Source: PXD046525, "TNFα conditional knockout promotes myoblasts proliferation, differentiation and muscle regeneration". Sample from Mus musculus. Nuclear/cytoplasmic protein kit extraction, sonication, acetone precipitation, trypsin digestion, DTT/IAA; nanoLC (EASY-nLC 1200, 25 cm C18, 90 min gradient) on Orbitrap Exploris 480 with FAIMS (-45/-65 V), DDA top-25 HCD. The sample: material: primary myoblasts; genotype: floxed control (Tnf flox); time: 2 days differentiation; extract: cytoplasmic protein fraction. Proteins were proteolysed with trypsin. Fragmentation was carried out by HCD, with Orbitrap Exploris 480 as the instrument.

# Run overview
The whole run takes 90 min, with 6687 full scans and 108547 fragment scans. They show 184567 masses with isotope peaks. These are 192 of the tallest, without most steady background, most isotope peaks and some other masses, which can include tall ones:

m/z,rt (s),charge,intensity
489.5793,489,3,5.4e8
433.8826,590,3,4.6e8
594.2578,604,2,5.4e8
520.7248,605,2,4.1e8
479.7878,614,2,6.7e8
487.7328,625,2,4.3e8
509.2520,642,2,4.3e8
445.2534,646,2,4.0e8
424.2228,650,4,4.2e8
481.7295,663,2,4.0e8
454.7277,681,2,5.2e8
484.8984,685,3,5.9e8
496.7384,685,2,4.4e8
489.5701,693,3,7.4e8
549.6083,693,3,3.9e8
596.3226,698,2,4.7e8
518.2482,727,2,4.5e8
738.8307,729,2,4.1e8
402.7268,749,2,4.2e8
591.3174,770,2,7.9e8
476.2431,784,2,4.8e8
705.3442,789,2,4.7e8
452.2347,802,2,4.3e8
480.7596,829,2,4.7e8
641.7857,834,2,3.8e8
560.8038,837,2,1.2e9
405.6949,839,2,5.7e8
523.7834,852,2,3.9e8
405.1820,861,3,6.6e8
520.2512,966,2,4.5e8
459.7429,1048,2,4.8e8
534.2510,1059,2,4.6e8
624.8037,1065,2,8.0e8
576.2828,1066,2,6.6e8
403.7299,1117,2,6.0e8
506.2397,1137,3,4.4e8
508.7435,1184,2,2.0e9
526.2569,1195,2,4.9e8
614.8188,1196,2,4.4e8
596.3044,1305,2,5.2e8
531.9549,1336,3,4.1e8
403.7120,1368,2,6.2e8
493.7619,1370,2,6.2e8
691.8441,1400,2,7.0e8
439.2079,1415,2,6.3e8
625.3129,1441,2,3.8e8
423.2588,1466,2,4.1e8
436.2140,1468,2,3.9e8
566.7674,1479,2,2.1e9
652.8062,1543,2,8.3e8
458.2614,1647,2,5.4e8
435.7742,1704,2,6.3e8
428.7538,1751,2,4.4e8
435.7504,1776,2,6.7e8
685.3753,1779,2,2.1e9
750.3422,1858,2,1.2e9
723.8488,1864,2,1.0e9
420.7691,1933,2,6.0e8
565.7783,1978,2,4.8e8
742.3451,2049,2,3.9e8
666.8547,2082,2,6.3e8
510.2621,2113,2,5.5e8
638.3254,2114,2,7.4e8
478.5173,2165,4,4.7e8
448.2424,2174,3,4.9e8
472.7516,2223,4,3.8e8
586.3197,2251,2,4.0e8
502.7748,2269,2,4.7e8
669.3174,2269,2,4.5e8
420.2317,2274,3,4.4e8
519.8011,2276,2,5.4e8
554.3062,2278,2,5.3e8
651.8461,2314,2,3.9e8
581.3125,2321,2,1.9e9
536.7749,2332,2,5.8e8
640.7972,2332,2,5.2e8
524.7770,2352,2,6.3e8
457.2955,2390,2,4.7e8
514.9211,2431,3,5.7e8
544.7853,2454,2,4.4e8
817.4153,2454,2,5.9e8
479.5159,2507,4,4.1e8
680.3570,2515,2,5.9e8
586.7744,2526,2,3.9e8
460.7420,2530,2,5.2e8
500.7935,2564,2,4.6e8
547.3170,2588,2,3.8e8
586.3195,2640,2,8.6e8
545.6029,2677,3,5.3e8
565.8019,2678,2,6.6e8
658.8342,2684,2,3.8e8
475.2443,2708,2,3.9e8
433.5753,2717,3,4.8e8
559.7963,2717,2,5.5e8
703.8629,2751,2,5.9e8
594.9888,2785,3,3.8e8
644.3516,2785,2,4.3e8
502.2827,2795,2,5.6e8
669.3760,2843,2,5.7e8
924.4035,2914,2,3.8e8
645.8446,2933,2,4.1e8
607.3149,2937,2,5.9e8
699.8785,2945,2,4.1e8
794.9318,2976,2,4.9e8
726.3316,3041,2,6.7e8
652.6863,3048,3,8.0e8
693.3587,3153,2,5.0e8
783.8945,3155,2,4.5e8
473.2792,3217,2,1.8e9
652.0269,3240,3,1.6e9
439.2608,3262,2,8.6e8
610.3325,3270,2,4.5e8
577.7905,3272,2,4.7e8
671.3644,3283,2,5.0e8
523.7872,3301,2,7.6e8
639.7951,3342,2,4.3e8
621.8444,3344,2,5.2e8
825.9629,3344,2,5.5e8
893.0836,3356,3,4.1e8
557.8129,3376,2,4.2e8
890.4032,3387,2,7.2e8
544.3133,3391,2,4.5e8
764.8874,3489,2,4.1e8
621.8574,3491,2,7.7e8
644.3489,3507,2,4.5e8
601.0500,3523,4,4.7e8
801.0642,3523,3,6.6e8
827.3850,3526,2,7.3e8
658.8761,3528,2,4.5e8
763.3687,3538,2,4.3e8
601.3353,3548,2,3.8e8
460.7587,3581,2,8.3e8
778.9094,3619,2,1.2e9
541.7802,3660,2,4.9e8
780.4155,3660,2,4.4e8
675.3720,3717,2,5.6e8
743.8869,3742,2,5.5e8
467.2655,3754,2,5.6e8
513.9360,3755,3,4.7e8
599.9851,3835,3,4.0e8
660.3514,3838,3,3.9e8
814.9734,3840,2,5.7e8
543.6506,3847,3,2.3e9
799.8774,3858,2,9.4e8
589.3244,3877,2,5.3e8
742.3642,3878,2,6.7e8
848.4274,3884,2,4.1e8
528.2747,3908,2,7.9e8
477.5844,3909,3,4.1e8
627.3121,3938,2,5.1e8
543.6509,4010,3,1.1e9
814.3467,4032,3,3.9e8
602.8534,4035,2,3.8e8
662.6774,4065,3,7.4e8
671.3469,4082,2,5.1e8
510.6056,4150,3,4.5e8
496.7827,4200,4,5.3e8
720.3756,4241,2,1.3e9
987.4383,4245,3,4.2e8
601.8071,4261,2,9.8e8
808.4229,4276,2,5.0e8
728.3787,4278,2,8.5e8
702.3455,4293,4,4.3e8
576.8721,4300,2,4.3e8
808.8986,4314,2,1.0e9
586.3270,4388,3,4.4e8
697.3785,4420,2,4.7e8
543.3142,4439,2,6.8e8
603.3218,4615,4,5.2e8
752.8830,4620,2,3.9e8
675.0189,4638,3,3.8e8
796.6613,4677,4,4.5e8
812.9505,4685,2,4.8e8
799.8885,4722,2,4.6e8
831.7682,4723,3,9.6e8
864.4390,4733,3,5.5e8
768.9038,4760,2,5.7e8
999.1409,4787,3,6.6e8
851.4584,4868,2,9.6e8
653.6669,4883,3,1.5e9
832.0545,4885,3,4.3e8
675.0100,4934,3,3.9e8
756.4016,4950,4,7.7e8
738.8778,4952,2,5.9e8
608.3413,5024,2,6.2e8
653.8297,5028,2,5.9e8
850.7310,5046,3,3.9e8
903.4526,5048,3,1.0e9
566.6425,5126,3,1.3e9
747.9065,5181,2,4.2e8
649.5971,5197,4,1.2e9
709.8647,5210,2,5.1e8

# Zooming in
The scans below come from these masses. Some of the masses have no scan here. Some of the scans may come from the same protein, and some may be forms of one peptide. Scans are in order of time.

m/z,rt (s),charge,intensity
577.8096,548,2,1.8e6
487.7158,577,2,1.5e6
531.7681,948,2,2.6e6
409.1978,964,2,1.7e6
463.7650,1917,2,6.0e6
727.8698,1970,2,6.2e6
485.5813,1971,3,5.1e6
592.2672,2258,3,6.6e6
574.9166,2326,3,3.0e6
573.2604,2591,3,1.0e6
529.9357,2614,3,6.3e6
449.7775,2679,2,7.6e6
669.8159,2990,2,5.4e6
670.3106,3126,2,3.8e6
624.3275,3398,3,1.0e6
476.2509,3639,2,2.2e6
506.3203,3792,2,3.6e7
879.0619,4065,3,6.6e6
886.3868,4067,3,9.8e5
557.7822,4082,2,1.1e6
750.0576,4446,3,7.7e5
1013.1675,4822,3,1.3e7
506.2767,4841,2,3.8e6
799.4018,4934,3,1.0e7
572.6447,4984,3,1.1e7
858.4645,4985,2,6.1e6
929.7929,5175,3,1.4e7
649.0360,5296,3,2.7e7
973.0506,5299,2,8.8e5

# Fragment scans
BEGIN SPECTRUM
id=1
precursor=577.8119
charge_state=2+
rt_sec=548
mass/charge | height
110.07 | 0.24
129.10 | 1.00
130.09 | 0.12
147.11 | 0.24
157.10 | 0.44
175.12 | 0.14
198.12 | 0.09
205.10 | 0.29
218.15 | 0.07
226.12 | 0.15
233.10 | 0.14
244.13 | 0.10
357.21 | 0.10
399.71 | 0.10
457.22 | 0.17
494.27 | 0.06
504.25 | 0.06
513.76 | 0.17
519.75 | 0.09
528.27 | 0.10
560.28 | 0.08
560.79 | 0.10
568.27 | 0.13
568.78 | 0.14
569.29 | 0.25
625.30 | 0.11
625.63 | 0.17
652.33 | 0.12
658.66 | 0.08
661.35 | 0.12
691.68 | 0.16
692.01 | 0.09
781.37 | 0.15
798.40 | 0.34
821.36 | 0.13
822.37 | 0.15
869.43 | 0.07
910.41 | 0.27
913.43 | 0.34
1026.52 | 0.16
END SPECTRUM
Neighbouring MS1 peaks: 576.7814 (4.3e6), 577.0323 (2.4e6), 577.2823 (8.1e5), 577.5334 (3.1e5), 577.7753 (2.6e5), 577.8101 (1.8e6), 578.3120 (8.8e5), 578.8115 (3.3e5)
Annotated peaks: y(1) +R 175.12, y(5) 661.35, y(6) +H 798.40, y(6)++ 399.71, y(7) +D 913.43, y(7)++ 457.22, y(8) +L 1026.52, y(8)++ 513.76, b(3) +KLD 357.21, b(4) +H 494.27, y(6)-NH3 781.37, parent-NH3++ 569.29, immonium H 110.07
Call: KLDHC[+57.0215]NIVR
Posterior probability: 99%

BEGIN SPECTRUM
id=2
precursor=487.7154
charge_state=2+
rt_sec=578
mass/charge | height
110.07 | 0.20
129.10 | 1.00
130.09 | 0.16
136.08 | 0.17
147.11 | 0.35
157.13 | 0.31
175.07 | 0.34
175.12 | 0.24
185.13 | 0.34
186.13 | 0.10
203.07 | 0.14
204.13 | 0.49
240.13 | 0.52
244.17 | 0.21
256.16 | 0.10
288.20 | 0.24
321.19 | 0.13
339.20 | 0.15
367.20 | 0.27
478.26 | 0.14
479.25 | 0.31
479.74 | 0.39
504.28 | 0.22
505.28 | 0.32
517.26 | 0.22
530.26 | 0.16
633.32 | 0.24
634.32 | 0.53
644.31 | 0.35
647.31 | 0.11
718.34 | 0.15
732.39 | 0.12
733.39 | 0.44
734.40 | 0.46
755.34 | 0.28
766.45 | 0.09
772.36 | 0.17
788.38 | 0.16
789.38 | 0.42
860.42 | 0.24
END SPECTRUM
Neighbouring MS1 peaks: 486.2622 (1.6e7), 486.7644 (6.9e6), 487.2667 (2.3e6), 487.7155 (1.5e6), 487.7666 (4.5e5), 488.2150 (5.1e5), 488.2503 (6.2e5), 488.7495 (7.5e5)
Annotated peaks: y(1) +K 147.11, y(2) +G 204.13, y(3) +Y 367.20, y(4) +Y 530.26, y(5) +N 644.31, y(6) +Q 772.36, b(2) +DS 203.07, y(1)-H2O 129.10, y(1)-NH3 130.09, y(6)-NH3 755.34, a(2) 175.07, immonium Y 136.08
Call: DSQNYYGK
Posterior probability: 99%

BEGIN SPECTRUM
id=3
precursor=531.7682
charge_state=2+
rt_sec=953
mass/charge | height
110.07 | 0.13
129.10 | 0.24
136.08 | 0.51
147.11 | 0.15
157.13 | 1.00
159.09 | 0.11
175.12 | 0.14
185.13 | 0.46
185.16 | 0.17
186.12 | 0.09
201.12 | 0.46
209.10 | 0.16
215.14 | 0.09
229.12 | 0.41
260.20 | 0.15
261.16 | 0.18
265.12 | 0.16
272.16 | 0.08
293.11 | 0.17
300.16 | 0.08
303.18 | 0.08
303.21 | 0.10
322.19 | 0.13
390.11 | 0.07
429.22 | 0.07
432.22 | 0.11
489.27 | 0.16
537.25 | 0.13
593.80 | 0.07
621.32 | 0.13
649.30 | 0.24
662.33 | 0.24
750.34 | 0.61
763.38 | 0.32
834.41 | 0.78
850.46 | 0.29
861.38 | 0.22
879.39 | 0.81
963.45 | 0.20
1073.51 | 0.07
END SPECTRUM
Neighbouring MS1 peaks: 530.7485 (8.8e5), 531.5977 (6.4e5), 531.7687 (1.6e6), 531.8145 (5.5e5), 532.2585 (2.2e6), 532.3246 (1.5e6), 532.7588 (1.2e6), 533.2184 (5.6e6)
Annotated peaks: y(1) +R 175.12, y(2) +Q 303.18, y(3) +E 432.22, y(5) +MV 662.33, y(6) +T 763.38, y(7) +A 834.41, y(8) +E 963.45, b(2) +VE 229.12, b(3) +A 300.16, a(2) 201.12, a(3) 272.16
Call: VEATMVEQR
Posterior probability: 99%
Another precursor seems to contribute: ALETC[+57.0215]GGDLK, charge 2, m/z 532.26; its peaks: y(1) 147.11, b(2) 185.13, y(2) 260.20, y(5) 489.27, y(6) 649.30, y(7) 750.34, y(8) 879.39

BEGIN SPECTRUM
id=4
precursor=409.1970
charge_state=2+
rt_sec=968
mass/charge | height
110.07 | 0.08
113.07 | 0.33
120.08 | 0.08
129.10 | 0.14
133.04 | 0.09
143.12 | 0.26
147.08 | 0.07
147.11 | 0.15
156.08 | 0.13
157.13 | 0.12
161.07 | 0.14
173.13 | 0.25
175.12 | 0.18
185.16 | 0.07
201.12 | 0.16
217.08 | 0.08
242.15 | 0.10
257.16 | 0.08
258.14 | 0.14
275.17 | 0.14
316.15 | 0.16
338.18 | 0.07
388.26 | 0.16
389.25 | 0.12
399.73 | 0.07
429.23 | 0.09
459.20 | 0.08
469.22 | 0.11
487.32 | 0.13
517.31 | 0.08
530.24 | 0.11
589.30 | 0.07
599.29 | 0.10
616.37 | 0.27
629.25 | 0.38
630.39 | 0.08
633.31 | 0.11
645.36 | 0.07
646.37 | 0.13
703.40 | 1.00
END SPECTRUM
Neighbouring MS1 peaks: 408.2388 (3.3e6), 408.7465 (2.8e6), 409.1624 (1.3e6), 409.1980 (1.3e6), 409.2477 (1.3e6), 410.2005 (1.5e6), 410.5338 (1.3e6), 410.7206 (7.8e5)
Annotated peaks: y(1) +H 156.08, y(4) +TMA 459.20, y(5) +A 530.24, a(2) 147.08, immonium H 110.07
Call: SSLATMAH
Posterior probability: 70%

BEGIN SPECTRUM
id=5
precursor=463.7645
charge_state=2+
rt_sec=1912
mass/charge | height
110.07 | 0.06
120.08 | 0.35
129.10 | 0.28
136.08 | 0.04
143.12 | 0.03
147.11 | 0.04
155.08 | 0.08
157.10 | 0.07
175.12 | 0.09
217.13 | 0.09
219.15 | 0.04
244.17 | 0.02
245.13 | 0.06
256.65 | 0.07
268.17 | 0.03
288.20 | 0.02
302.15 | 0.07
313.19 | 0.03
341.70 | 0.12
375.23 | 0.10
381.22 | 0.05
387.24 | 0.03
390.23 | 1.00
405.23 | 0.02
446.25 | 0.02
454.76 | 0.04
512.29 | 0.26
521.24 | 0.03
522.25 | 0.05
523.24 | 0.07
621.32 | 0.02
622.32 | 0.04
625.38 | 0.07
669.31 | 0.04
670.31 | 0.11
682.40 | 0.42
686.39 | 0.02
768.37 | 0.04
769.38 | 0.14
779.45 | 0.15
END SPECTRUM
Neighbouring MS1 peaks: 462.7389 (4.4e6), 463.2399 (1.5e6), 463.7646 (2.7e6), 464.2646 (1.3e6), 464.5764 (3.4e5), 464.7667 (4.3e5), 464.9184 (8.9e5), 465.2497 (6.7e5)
Annotated peaks: y(1) +R 175.12, y(2) +L 288.20, y(3) +S 375.23, y(4) +H 512.29, y(4)++ 256.65, y(5) +I 625.38, y(5)++ 313.19, y(6) +G 682.40, y(6)++ 341.70, y(7) +P 779.45, y(7)++ 390.23, b(2) +FP 245.13, b(3) +G 302.15, y(7)-H2O++ 381.22, b(6)-H2O 621.32, a(2) 217.13, parent-H2O++ 454.76, internal PG 155.08, internal PGI 268.17, internal PGIH 405.23, immonium H 110.07, immonium F 120.08
Call: FPGIHSLR
Posterior probability: 99%

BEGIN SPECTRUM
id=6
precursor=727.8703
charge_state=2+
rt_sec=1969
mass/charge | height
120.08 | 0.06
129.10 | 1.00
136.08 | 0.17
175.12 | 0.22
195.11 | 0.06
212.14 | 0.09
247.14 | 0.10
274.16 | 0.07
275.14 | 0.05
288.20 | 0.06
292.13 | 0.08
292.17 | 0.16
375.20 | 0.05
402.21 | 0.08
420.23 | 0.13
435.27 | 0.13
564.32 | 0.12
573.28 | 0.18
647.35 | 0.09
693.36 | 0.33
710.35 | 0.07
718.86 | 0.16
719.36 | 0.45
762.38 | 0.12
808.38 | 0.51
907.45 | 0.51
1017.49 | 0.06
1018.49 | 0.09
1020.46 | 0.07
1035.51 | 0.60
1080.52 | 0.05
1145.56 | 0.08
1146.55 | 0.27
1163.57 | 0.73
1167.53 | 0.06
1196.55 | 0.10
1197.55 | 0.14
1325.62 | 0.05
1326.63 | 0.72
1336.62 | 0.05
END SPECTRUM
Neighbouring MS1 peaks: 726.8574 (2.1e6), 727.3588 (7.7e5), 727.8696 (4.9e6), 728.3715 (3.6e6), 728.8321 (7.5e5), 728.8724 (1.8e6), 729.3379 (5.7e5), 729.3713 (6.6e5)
Annotated peaks: y(1) +R 175.12, y(2) +L 288.20, y(3) +F 435.27, y(4) +E 564.32, y(5) +E 693.36, y(6) +D 808.38, y(7) +V 907.45, y(8) +Q 1035.51, y(9) +Q 1163.57, y(10) +Y 1326.63, b(2) +KY 292.17, b(5) +QQV 647.35, b(6) +D 762.38, b(8) +EE 1020.46, b(9) +F 1167.53, y(8)-NH3 1018.49, y(9)-H2O 1145.56, y(9)-NH3 1146.55, y(9)-H2O++ 573.28, b(2)-H2O 274.16, b(2)-NH3 275.14, b(3)-H2O 402.21, parent-NH3++ 719.36, internal YQ 292.13, immonium F 120.08, immonium Y 136.08
Call: KYQQVDEEFLR
Posterior probability: 99%

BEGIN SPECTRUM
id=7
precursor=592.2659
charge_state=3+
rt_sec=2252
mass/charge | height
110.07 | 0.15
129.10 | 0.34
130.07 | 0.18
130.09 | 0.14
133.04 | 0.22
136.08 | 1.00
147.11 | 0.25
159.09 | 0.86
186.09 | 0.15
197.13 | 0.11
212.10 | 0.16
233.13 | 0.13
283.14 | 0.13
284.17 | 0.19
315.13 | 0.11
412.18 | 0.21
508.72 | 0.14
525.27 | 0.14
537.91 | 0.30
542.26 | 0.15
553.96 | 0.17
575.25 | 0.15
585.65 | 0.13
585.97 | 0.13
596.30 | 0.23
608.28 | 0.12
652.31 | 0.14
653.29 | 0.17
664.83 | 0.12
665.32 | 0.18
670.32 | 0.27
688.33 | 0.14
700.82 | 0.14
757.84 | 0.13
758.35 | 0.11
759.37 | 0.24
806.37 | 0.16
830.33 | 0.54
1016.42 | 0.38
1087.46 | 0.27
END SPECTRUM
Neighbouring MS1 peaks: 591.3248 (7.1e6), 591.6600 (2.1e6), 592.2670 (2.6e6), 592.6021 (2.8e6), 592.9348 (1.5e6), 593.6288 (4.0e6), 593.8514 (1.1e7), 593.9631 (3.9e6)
Annotated peaks: y(1) +K 147.11, y(2) +H 284.17, y(4) +EE 542.26, y(5) +Q 670.32, y(7) +WC[+57.0215] 1016.42, y(7)++ 508.72, y(8) +A 1087.46, y(11)++ +AEL 700.82, y(12)++ +N 757.84, y(13)++ +P 806.37, y(13)+++ 537.91, b(5) 575.25, b(6) +L 688.33, b(7) +A 759.37, y(1)-H2O 129.10, y(1)-NH3 130.09, y(5)-H2O 652.31, y(5)-NH3 653.29, a(2) 233.13, internal NA 186.09, internal PN 212.10, internal PNA 283.14, internal NAE 315.13, internal PNAE 412.18, internal PNAEL 525.27, internal PNAELA 596.30, immonium H 110.07, immonium C(cam) 133.04, immonium Y 136.08, immonium W 159.09
Call: YPNAELAWC[+57.0215]QEEHK
Posterior probability: 99%

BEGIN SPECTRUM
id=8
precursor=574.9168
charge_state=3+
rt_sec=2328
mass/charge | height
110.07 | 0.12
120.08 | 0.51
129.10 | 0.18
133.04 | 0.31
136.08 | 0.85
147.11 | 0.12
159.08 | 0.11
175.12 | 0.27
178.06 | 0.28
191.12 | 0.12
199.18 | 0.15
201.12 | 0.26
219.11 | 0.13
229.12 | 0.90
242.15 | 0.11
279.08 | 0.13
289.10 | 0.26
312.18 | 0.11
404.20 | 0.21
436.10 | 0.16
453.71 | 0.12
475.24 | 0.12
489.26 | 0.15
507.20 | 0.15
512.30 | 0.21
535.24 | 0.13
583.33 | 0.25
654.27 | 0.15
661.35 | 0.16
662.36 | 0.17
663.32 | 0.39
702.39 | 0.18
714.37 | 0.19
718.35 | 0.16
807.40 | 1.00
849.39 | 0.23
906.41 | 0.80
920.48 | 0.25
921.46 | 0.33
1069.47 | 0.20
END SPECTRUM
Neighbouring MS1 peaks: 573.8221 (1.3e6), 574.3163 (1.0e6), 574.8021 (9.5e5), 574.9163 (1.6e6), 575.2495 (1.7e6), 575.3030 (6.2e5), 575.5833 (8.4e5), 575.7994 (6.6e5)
Annotated peaks: y(1) +R 175.12, y(2) +H 312.18, y(3) +Y 475.24, y(5) +ST 663.32, y(7) +GE 849.39, y(8) +G 906.41, y(8)++ 453.71, y(9) +Y 1069.47, y(9)++ 535.24, b(2) +C[+57.0215]Q 289.10, b(4) +FA 507.20, b(5) +F 654.27, a(1) 133.04, internal FA-CO 191.12, internal FA 219.11, immonium H 110.07, immonium F 120.08, immonium Y 136.08
Call: C[+57.0215]QFAFYGGESTYHR
Posterior probability: 99%

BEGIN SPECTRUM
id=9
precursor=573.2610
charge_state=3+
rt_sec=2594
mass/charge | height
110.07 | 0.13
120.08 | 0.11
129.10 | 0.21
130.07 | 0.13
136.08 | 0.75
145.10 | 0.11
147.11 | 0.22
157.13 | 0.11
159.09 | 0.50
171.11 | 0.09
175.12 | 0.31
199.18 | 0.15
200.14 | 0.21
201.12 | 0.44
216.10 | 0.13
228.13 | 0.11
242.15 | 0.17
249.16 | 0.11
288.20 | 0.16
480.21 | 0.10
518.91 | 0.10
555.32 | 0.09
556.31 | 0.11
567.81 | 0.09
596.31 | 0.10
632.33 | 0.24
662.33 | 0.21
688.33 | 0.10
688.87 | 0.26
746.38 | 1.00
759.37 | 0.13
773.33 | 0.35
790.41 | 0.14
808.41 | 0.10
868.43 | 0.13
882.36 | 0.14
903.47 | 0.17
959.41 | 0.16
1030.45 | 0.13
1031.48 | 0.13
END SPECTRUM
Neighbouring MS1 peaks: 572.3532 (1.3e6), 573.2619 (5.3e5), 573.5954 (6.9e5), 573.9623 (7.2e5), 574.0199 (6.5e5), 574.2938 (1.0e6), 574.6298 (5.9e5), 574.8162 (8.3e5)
Relative to scan 7, the neutral mass is about 57.01 Da lighter. Shared peaks include scan 7's b(6), b(7) and y(1). Moved by the same mass, divided by the ion's charge: that scan's y(7) to 959.41, y(7)++ to 480.21, y(8) to 1030.45, y(13)+++ to 518.91.
Annotated peaks: y(1) +K 147.11, y(6) 773.33, y(7) +W 959.41, y(7)++ 480.21, y(8) +A 1030.45, y(13)+++ 518.91, b(6) 688.33, b(7) +A 759.37, y(1)-H2O 129.10, internal PNAELA 596.31, immonium H 110.07, immonium Y 136.08, immonium W 159.09
Call: YPNAELAWCQEEHK
Posterior probability: 80%

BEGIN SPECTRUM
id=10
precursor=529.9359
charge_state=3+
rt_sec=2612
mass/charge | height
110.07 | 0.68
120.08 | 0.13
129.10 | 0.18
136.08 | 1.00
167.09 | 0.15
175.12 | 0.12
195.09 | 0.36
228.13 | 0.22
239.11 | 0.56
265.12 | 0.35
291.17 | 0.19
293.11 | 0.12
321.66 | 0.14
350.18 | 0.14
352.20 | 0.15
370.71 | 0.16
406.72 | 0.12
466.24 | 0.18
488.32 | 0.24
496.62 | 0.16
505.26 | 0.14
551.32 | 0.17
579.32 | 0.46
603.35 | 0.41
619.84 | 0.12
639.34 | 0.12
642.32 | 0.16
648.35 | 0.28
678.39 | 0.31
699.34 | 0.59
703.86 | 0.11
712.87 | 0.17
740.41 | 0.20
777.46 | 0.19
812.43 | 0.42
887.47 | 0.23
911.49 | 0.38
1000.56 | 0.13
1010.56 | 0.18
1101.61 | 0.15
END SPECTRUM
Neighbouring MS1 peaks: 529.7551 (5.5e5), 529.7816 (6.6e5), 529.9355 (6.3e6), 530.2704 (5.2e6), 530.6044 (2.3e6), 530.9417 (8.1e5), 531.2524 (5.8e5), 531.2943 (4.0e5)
Annotated peaks: y(1) +R 175.12, y(4) +ISL 488.32, y(5) +D 603.35, y(6) +H 740.41, y(6)++ 370.71, y(7) +F 887.47, y(8) +I 1000.56, y(9) +T 1101.61, y(10)++ +H 619.84, y(11)++ +G 648.35, y(12)++ +E 712.87, b(2) +YE 293.11, y(11)-H2O++ 639.34, y(12)-H2O++ 703.86, a(2) 265.12, internal GH-CO 167.09, internal GH 195.09, internal HT 239.11, internal HTI 352.20, immonium H 110.07, immonium F 120.08, immonium Y 136.08
Call: YEGHTIFHDISLR
Posterior probability: 99%

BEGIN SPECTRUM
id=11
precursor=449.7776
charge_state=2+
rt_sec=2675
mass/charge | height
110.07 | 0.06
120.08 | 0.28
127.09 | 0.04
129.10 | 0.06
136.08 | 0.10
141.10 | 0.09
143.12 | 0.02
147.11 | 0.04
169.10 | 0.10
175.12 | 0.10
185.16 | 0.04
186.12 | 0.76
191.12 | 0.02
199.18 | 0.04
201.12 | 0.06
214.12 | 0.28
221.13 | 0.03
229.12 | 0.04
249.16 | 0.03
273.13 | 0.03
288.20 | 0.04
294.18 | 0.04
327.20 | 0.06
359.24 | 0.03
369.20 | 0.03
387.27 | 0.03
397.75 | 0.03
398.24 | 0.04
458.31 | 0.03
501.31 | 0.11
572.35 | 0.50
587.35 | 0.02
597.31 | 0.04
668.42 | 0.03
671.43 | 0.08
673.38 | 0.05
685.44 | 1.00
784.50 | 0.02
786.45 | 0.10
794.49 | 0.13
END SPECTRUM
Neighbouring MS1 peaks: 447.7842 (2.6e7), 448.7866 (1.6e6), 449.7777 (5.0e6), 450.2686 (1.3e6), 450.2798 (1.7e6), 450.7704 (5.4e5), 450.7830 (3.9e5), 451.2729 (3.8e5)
Annotated peaks: y(1) +R 175.12, y(2) +I 288.20, y(3) +V 387.27, y(4) +N 501.31, y(5) +A 572.35, y(6) +L 685.44, b(2) +NV 214.12, b(3) +L 327.20, b(4) +A 398.24, a(2) 186.12
Call: NVLANVIR
Posterior probability: 99%

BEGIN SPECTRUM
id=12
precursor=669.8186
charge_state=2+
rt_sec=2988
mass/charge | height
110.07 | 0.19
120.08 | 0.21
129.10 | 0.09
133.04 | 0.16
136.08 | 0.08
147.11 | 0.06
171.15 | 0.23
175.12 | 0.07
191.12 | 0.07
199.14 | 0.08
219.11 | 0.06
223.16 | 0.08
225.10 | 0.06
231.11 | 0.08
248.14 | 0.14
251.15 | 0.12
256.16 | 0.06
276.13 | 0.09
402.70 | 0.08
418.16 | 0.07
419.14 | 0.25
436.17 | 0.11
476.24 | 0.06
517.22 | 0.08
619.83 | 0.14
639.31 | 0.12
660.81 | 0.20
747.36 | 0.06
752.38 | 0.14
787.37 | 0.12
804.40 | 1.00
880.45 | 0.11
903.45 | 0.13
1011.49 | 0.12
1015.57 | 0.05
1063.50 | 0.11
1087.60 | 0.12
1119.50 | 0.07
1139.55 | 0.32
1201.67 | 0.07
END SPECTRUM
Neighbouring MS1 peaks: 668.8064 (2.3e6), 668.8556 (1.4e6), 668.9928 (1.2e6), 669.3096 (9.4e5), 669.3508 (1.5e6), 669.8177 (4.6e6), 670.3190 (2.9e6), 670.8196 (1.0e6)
Annotated peaks: y(1) +K 147.11, y(7) 804.40, y(7)++ 402.70, y(9) +C[+57.0215]V 1063.50, b(2) +QF 276.13, b(3) +C[+57.0215] 436.17, y(1)-H2O 129.10, y(7)-NH3 787.37, b(3)-H2O 418.16, b(3)-NH3 419.14, b(4)-H2O 517.22, a(2) 248.14, parent-H2O++ 660.81, immonium F 120.08, immonium C(cam) 133.04
Call: QFC[+57.0215]VPGFQNNK
Posterior probability: 90%
Another precursor seems to contribute: VVGAMQLYSVDR, charge 2, m/z 669.35; its peaks: y(1) 175.12, b(2) 199.14, b(3) 256.16, y(4) 476.24, y(5) 639.31, y(7) 880.45, y(8) 1011.49, y(10) 1139.55

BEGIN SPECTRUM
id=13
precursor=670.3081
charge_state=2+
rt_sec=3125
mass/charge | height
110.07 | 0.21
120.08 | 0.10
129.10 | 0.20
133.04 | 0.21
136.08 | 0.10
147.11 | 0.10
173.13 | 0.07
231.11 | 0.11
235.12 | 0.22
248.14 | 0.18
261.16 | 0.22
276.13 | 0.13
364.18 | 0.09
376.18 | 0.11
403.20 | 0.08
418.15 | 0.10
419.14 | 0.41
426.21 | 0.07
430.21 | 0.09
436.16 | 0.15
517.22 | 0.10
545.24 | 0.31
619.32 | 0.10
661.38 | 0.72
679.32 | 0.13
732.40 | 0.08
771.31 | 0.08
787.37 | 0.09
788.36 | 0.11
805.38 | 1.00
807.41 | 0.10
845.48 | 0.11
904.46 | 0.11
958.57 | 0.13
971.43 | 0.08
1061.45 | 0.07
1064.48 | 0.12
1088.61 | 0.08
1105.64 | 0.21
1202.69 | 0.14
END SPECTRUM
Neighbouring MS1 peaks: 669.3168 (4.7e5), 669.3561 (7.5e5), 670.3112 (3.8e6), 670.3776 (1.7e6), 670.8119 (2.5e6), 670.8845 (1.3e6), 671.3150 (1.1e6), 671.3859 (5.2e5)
Against scan 12, the neutral mass is about 0.98 Da heavier. The peaks in common include scan 12's b(2), b(3) and y(1). Moved by the same mass, divided by the ion's charge: that scan's y(7) to 805.38, y(7)++ to 403.20, y(9) to 1064.48.
Annotated peaks: y(1) +K 147.11, y(2) +N 261.16, y(3) +N[+0.9840] 376.18, y(7) 805.38, y(7)++ 403.20, y(8) +V 904.46, y(9) +C[+57.0215] 1064.48, b(2) +QF 276.13, b(3) +C[+57.0215] 436.16, y(1)-H2O 129.10, y(7)-NH3 788.36, b(3)-H2O 418.15, b(3)-NH3 419.14, b(4)-H2O 517.22, b(9)-H2O 1061.45, a(2) 248.14, internal PGFQ 430.21, internal PGFQN[+0.9840] 545.24, immonium F 120.08, immonium C(cam) 133.04
Call: QFC[+57.0215]VPGFQN[+0.9840]NK
Posterior probability: 98%

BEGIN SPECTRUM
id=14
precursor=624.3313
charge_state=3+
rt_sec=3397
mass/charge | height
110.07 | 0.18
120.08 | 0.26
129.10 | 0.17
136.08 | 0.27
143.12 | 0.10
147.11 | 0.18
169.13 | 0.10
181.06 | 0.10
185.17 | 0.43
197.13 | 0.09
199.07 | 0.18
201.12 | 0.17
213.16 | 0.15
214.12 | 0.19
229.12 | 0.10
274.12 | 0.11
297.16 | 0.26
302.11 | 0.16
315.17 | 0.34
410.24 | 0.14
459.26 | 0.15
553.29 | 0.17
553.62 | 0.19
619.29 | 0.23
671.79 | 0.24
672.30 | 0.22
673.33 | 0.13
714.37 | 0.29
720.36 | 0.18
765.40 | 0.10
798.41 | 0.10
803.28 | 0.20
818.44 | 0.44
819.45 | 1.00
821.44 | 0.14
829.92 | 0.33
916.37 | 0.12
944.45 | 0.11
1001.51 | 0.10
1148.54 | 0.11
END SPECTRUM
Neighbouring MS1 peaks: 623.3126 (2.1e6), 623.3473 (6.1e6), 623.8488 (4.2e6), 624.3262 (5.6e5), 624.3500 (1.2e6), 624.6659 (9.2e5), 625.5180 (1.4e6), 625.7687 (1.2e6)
Annotated peaks: y(13)++ 714.37, b(14)++ 720.36, y(15)-H2O++ 798.41, a(2) 143.12, immonium H 110.07, immonium F 120.08
Call: VASSVPVEN[+0.9840]FTIHGGLSR
Posterior probability: 25%
Could also be: HMQAKGILLTDGSEKDK, probability 5%

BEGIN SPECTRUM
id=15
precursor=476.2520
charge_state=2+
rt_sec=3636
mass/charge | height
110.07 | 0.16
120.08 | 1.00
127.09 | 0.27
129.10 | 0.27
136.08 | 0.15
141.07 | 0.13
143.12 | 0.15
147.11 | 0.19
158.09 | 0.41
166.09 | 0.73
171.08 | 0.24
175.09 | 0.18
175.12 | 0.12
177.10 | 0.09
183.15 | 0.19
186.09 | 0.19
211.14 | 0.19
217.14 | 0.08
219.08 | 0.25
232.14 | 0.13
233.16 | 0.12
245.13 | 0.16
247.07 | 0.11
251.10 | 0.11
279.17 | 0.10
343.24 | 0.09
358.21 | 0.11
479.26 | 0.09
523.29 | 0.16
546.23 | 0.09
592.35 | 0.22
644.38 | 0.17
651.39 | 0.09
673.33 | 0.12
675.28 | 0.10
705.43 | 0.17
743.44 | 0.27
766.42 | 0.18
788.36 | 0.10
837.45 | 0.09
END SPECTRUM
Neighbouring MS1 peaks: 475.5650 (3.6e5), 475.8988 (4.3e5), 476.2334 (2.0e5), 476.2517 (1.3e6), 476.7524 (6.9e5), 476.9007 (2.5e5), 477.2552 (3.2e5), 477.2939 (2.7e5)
Annotated peaks: y(1) +F 166.09, y(2) +L 279.17, y(4) +PF 523.29, y(5) +K 651.39, y(6) +D 766.42, y(7) +A 837.45, b(2) +NA 186.09, b(6) 673.33, a(2) 158.09, internal PFL 358.21, immonium F 120.08
Call: NADKPFLF
Posterior probability: 99%

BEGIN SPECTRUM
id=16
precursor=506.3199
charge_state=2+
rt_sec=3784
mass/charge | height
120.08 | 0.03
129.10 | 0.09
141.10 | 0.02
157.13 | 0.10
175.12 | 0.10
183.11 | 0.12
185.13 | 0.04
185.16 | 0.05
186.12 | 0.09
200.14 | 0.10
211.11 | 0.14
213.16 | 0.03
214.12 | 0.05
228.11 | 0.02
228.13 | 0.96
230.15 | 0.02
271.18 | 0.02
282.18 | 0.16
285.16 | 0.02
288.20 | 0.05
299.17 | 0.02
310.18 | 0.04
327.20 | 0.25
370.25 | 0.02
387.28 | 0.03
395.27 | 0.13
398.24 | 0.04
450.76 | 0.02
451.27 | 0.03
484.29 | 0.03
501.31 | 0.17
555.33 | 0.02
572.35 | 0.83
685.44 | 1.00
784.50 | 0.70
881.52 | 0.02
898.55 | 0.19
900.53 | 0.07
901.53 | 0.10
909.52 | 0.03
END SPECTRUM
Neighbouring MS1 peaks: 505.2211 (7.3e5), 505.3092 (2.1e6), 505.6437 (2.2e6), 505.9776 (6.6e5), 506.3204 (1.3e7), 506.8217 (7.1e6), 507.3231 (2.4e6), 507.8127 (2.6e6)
Against scan 11, the neutral mass is about 113.08 Da heavier. Recurring here: scan 11's y(1), y(2), y(3), y(4), y(5) and y(6). Shifted by that mass: that scan's b(2) to 327.20 (b(3) here).
Annotated peaks: y(1) +R 175.12, y(2) +I 288.20, y(3) +V 387.28, y(4) +N 501.31, y(5) +A 572.35, y(6) +L 685.44, y(7) +V 784.50, y(8) +N 898.55, b(2) +LN 228.13, b(3) +V 327.20, y(2)-NH3 271.18, y(3)-NH3 370.25, y(4)-NH3 484.29, y(5)-NH3 555.33, y(8)-NH3 881.52, b(2)-NH3 211.11, b(3)-NH3 310.18, a(2) 200.14, internal LA-CO 157.13, internal LA 185.13, internal VL-CO 185.16, internal NV-CO 186.12, internal VL 213.16, internal NV 214.12, internal LAN 299.17, internal NVLA 398.24
Call: LNVLANVIR
Posterior probability: 99%

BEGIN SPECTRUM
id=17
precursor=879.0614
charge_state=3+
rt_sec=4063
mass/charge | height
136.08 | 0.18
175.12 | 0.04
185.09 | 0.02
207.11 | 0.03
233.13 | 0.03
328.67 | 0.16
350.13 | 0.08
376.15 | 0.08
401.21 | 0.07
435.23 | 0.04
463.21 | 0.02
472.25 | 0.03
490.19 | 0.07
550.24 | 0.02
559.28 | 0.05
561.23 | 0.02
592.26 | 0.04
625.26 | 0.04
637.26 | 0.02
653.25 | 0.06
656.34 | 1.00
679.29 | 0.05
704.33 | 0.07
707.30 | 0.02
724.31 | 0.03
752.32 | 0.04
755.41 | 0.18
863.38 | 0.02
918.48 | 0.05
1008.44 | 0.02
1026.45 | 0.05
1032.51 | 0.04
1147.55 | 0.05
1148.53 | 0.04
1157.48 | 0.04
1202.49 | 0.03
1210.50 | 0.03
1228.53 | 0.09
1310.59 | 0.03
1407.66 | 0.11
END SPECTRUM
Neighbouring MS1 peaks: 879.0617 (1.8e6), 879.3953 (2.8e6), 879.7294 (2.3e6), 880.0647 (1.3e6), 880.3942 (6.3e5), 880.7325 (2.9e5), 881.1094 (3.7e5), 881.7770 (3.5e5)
Annotated peaks: y(1) +R 175.12, y(3) +PE 401.21, y(4) +A 472.25, y(5) +S 559.28, y(6) +P 656.34, y(6)++ 328.67, y(7) +V 755.41, y(8) +Y 918.48, y(9) +N 1032.51, y(10) +D 1147.55, y(11) +Y 1310.59, y(12) +P 1407.66, y(12)++ 704.33, b(3) +YAD 350.13, b(4) +I 463.21, b(5) +E 592.26, b(6) +S 679.29, b(8) +PS 863.38, b(9) +Y 1026.45, b(10) +M 1157.48, b(11) +A 1228.53, b(9)-H2O 1008.44, b(11)-H2O 1210.50, a(2) 207.11, a(4) 435.23, internal SP 185.09, internal PYD 376.15, internal PYDN 490.19, internal PSYMA 550.24, internal PYDNY 653.25, internal PYDNYV 752.32, immonium Y 136.08
Call: YADIESPSYMAPYDNYVPSAPER
Posterior probability: 99%

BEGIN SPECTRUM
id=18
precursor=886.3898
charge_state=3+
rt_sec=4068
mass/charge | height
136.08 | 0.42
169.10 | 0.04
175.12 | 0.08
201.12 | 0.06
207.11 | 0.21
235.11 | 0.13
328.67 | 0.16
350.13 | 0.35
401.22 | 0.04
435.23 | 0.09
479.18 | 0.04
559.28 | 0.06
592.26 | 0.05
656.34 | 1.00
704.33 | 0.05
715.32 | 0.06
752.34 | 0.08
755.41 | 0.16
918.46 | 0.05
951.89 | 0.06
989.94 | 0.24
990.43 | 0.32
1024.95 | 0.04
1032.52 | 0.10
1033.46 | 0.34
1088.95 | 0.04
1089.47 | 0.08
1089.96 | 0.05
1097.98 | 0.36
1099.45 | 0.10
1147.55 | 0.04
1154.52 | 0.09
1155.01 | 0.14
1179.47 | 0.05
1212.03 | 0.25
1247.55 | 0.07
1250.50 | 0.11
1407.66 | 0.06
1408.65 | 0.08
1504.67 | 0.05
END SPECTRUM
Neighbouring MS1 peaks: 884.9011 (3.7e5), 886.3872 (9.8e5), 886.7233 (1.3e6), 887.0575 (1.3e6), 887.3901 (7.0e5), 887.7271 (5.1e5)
Annotated peaks: nothing assigned
Call: no confident match

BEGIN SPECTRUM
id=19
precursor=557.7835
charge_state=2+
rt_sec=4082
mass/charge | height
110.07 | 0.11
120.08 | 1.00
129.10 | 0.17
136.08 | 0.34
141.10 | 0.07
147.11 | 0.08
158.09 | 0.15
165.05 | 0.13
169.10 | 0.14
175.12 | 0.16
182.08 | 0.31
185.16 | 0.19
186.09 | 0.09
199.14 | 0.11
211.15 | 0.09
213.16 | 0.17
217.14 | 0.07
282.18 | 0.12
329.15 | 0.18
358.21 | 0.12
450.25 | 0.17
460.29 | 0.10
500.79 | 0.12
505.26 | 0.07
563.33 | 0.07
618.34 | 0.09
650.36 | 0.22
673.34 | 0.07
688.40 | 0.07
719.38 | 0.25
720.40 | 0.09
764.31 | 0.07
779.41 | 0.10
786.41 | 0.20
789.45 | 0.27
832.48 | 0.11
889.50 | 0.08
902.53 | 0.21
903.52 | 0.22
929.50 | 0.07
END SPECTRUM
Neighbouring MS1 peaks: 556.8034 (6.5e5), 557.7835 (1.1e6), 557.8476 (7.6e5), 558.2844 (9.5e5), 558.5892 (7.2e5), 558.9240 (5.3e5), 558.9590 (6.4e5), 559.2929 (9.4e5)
Relative to scan 15, this peptide measures about 163.06 Da heavier. The peaks in common include scan 15's b(2) and b(6). Shifted by that mass: that scan's y(1) to 329.15 (y(2) here).
Annotated peaks: y(1) +Y 182.08, y(2) +F 329.15, b(2) +NA 186.09, b(6) 673.34, b(7) +L 786.41, a(2) 158.09, internal PFL 358.21, immonium F 120.08, immonium Y 136.08
Call: NADKPFLFY
Posterior probability: 98%

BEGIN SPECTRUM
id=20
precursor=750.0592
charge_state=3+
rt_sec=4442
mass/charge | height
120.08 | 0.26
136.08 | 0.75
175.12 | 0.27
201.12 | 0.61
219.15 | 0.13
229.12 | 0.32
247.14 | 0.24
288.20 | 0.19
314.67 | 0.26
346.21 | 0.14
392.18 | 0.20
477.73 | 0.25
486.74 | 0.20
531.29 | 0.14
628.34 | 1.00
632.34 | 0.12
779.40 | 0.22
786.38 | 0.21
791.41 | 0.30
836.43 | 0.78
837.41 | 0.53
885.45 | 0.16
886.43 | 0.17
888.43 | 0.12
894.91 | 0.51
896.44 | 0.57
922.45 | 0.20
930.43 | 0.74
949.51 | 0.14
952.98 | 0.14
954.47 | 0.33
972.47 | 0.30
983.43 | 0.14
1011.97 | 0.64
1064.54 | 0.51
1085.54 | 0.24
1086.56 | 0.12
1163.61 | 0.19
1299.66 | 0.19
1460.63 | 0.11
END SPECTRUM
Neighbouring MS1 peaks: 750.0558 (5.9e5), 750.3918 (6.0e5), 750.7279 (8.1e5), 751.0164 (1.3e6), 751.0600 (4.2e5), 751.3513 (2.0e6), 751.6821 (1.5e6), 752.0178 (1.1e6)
Annotated peaks: y(1) +R 175.12, y(2) +L 288.20, y(5) +QTD 632.34, y(6) +F 779.40, y(7) +G 836.43, y(8) +L 949.51, y(9) +D 1064.54, y(10) +V 1163.61, b(8) 786.38, b(9) +V 885.45, b(10) +S 972.47, b(10)++ 486.74, b(11) +L 1085.54, b(13) +VD 1299.66, y(18)-NH3++ 952.98, b(10)-H2O 954.47, b(10)-H2O++ 477.73, immonium F 120.08
Call: LRGEAGSDVSLVDLGFQTDLR
Posterior probability: 99%

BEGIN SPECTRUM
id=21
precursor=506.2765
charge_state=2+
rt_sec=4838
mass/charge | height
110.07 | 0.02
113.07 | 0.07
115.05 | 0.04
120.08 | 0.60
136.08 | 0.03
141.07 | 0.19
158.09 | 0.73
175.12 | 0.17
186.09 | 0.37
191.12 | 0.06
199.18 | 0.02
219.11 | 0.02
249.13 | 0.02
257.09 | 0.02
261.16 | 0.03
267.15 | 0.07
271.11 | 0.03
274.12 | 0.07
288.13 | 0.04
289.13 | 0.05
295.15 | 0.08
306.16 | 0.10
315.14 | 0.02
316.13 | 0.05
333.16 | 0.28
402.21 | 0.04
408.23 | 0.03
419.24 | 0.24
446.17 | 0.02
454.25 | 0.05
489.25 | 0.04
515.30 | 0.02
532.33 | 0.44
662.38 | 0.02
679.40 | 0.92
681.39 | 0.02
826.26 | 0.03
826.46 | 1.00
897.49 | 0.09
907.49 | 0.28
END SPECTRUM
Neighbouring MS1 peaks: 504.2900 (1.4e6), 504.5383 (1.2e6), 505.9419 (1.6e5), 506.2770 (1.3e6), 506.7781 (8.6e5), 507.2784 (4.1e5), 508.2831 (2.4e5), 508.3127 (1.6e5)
Annotated peaks: y(1) +R 175.12, y(2) +M 306.16, y(3) +L 419.24, y(4) +L 532.33, y(5) +F 679.40, y(6) +F 826.46, y(7) +A 897.49, b(2) +NA 186.09, b(3) +F 333.16, y(2)-NH3 289.13, y(3)-NH3 402.21, y(4)-NH3 515.30, y(5)-NH3 662.38, b(3)-H2O 315.14, b(3)-NH3 316.13, a(2) 158.09, internal AF-CO 191.12, internal AF 219.11, internal FL 261.16, internal FF-CO 267.15, internal FF 295.15, internal FFL 408.23, immonium F 120.08
Call: NAFFLLMR
Posterior probability: 99%

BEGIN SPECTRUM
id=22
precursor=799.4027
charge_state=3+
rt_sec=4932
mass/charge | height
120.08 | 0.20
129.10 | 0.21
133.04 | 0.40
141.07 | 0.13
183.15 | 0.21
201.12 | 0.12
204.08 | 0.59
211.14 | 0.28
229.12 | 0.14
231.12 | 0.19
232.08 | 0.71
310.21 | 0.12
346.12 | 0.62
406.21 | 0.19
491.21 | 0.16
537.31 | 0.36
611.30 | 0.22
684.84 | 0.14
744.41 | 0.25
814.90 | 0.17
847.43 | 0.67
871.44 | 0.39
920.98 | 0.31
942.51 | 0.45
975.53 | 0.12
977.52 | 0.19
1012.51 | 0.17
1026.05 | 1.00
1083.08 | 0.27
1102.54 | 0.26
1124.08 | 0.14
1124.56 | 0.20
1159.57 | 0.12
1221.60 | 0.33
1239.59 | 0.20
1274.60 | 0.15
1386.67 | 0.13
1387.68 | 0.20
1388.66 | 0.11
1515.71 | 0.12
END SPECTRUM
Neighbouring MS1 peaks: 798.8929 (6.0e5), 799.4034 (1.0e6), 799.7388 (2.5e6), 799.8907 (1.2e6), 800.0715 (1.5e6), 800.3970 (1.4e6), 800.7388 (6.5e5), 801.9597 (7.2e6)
Annotated peaks: y(3) +C[+57.0215]VK 406.21, y(6) +PQI 744.41, y(8) +PT 942.51, y(9) +C[+57.0215] 1102.54, y(10) +H 1239.59, y(11) +F 1386.67, y(12) +E 1515.71, y(13)++ +L 814.90, y(14)++ +L 871.44, y(15)++ +V 920.98, y(16)++ +L 977.52, y(17)++ +P 1026.05, y(18)++ +N 1083.08, b(2) +C[+57.0215]A 232.08, b(3) +N 346.12, y(1)-H2O 129.10, y(10)-H2O 1221.60, y(10)-H2O++ 611.30, y(11)-H2O++ 684.84, a(1) 133.04, a(2) 204.08, internal PL-CO 183.15, internal PL 211.14, internal PLV 310.21, immonium F 120.08, y(11) isotope 1387.68
Call: C[+57.0215]ANPLVLLEFHC[+57.0215]PTPQIC[+57.0215]VK
Posterior probability: 99%

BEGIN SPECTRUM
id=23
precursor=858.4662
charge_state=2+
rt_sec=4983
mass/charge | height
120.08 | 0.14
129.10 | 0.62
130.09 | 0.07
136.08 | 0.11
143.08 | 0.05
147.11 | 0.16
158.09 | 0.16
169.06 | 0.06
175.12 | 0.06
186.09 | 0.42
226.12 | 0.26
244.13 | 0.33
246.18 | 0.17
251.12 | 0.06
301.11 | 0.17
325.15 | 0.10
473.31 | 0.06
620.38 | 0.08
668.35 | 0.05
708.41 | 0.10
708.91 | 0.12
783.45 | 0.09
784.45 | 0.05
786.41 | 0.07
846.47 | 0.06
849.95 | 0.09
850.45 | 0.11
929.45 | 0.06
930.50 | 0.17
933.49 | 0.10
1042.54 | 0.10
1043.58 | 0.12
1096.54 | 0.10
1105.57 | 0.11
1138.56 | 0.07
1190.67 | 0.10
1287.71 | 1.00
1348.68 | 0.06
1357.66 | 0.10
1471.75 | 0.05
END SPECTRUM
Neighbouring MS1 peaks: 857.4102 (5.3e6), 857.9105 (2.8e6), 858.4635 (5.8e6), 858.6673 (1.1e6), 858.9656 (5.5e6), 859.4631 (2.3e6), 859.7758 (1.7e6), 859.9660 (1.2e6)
Compared with scan 19, the neutral mass is about 601.37 Da heavier. The peaks in common include that scan's b(2) and b(7). Shifted by that mass: scan 19's y(2) to 930.50 (y(7) here).
Annotated peaks: y(1) +K 147.11, y(2) +V 246.18, y(4) +NI 473.31, y(5) +F 620.38, y(7) +FY 930.50, y(9) +FL 1190.67, y(10) +P 1287.71, y(11)++ +K 708.41, b(2) +NA 186.09, b(3) +D 301.11, b(7) 786.41, b(8) +F 933.49, b(9) +Y 1096.54, b(11) +FN 1357.66, y(1)-H2O 129.10, y(1)-NH3 130.09, b(2)-NH3 169.06, a(2) 158.09, parent-NH3++ 849.95, internal DK 244.13, immonium F 120.08, immonium Y 136.08, y(11)++ isotope 708.91, parent-NH3++ isotope 850.45
Call: NADKPFLFYFNIVK
Posterior probability: 99%

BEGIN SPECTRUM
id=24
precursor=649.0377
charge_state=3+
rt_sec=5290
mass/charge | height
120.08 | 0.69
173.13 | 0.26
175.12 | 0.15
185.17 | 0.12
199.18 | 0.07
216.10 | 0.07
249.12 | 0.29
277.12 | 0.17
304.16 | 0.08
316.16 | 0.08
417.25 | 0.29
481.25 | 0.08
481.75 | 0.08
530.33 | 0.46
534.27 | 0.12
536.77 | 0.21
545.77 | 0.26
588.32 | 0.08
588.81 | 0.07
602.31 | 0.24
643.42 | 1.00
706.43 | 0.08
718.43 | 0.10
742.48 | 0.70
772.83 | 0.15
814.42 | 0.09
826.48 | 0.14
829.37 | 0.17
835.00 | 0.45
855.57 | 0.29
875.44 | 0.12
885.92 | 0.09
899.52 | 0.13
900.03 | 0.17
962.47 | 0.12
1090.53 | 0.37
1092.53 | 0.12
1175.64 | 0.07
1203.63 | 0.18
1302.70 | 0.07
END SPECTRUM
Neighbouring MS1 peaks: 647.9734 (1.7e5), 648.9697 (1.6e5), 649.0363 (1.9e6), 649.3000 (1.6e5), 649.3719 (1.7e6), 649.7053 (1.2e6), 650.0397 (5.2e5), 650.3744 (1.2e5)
Annotated peaks: y(1) +R 175.12, y(2) +E 304.16, y(3) +L 417.25, y(4) +L 530.33, y(5) +L 643.42, y(6) +V 742.48, y(7) +L 855.57, y(12)++ 706.43, y(14)++ +TR 835.00, y(15)++ +E 899.52, b(2) +FE 277.12, b(4) +TR 534.27, b(5)++ +P 316.16, b(7) +PF 875.44, b(8) +S 962.47, b(8)++ 481.75, b(9) +Q 1090.53, b(9)++ 545.77, b(10) +L 1203.63, b(10)++ 602.31, b(11) +V 1302.70, y(14)-NH3++ 826.48, b(9)-H2O++ 536.77, a(2) 249.12, internal SQ 216.10, immonium F 120.08, y(15)++ isotope 900.03
Call: FETRPPFSQLVLLLER
Posterior probability: 99%

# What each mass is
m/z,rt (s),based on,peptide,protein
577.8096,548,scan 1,KLDHC[+57.0215]NIVR,Gsk3b (or a close relative)
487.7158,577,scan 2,DSQNYYGK,Slc44a2
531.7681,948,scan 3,VEATMVEQR,Mrps5
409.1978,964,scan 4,SSLATMAH (uncertain),"Ogdh, if the peptide is right"
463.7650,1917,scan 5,FPGIHSLR,Pdgfrb
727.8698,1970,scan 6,KYQQVDEEFLR,Pdgfrb
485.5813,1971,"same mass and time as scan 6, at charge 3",KYQQVDEEFLR,Pdgfrb
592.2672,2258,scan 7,YPNAELAWC[+57.0215]QEEHK,Ogdh
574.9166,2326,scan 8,C[+57.0215]QFAFYGGESTYHR,Slc44a2
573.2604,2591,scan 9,YPNAELAWCQEEHK (uncertain),"Ogdh, if the peptide is right"
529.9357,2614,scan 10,YEGHTIFHDISLR,Mrps5
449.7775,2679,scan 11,NVLANVIR,Ogdh
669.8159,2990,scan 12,QFC[+57.0215]VPGFQNNK,Slc44a2
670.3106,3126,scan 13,QFC[+57.0215]VPGFQN[+0.9840]NK,Slc44a2
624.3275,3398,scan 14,VASSVPVEN[+0.9840]FTIHGGLSR (only a guess),"Ogdh, if the peptide is right"
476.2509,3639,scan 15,NADKPFLF,Slc44a2
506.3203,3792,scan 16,LNVLANVIR,Ogdh
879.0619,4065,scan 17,YADIESPSYMAPYDNYVPSAPER,Pdgfrb
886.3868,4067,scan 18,unlabelled,-
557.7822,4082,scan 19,NADKPFLFY,Slc44a2
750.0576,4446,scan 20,LRGEAGSDVSLVDLGFQTDLR,Slc44a2
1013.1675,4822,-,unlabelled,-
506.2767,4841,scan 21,NAFFLLMR,Slc44a2
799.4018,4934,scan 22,C[+57.0215]ANPLVLLEFHC[+57.0215]PTPQIC[+57.0215]VK,Slc44a2
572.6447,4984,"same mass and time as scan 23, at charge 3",NADKPFLFYFNIVK,Slc44a2
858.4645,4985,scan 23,NADKPFLFYFNIVK,Slc44a2
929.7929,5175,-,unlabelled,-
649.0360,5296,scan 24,FETRPPFSQLVLLLER,Pdgfrb
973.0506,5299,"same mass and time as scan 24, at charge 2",FETRPPFSQLVLLLER,Pdgfrb

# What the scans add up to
- Scans 2, 8, 12, 13, 15, 19, 20, 21, 22 and 23: 9 peptides of Choline transporter-like protein 2 (Slc44a2, Q8BY89). These scans cover residues 4-11, 81-114, 137-147, 286-306, 427-440 and 579-586 of its 706 residues.
- Scans 3 and 10: 2 peptides of Small ribosomal subunit protein uS5m (Mrps5, Q99N87). These scans cover residues 170-178 and 287-299 of its 432 residues.
- Scans 5, 6, 17 and 24: 4 peptides of Platelet-derived growth factor receptor beta (Pdgfrb, P05622). These scans cover residues 762-784, 944-959, 968-978 and 991-998 of its 1098 residues.
- Scans 7, 11 and 16: 3 peptides of 2-oxoglutarate dehydrogenase complex component E1 (Ogdh, Q60597). These scans cover residues 315-323 and 948-961 of its 1023 residues. Scans 4, 9 and 14 may belong here too.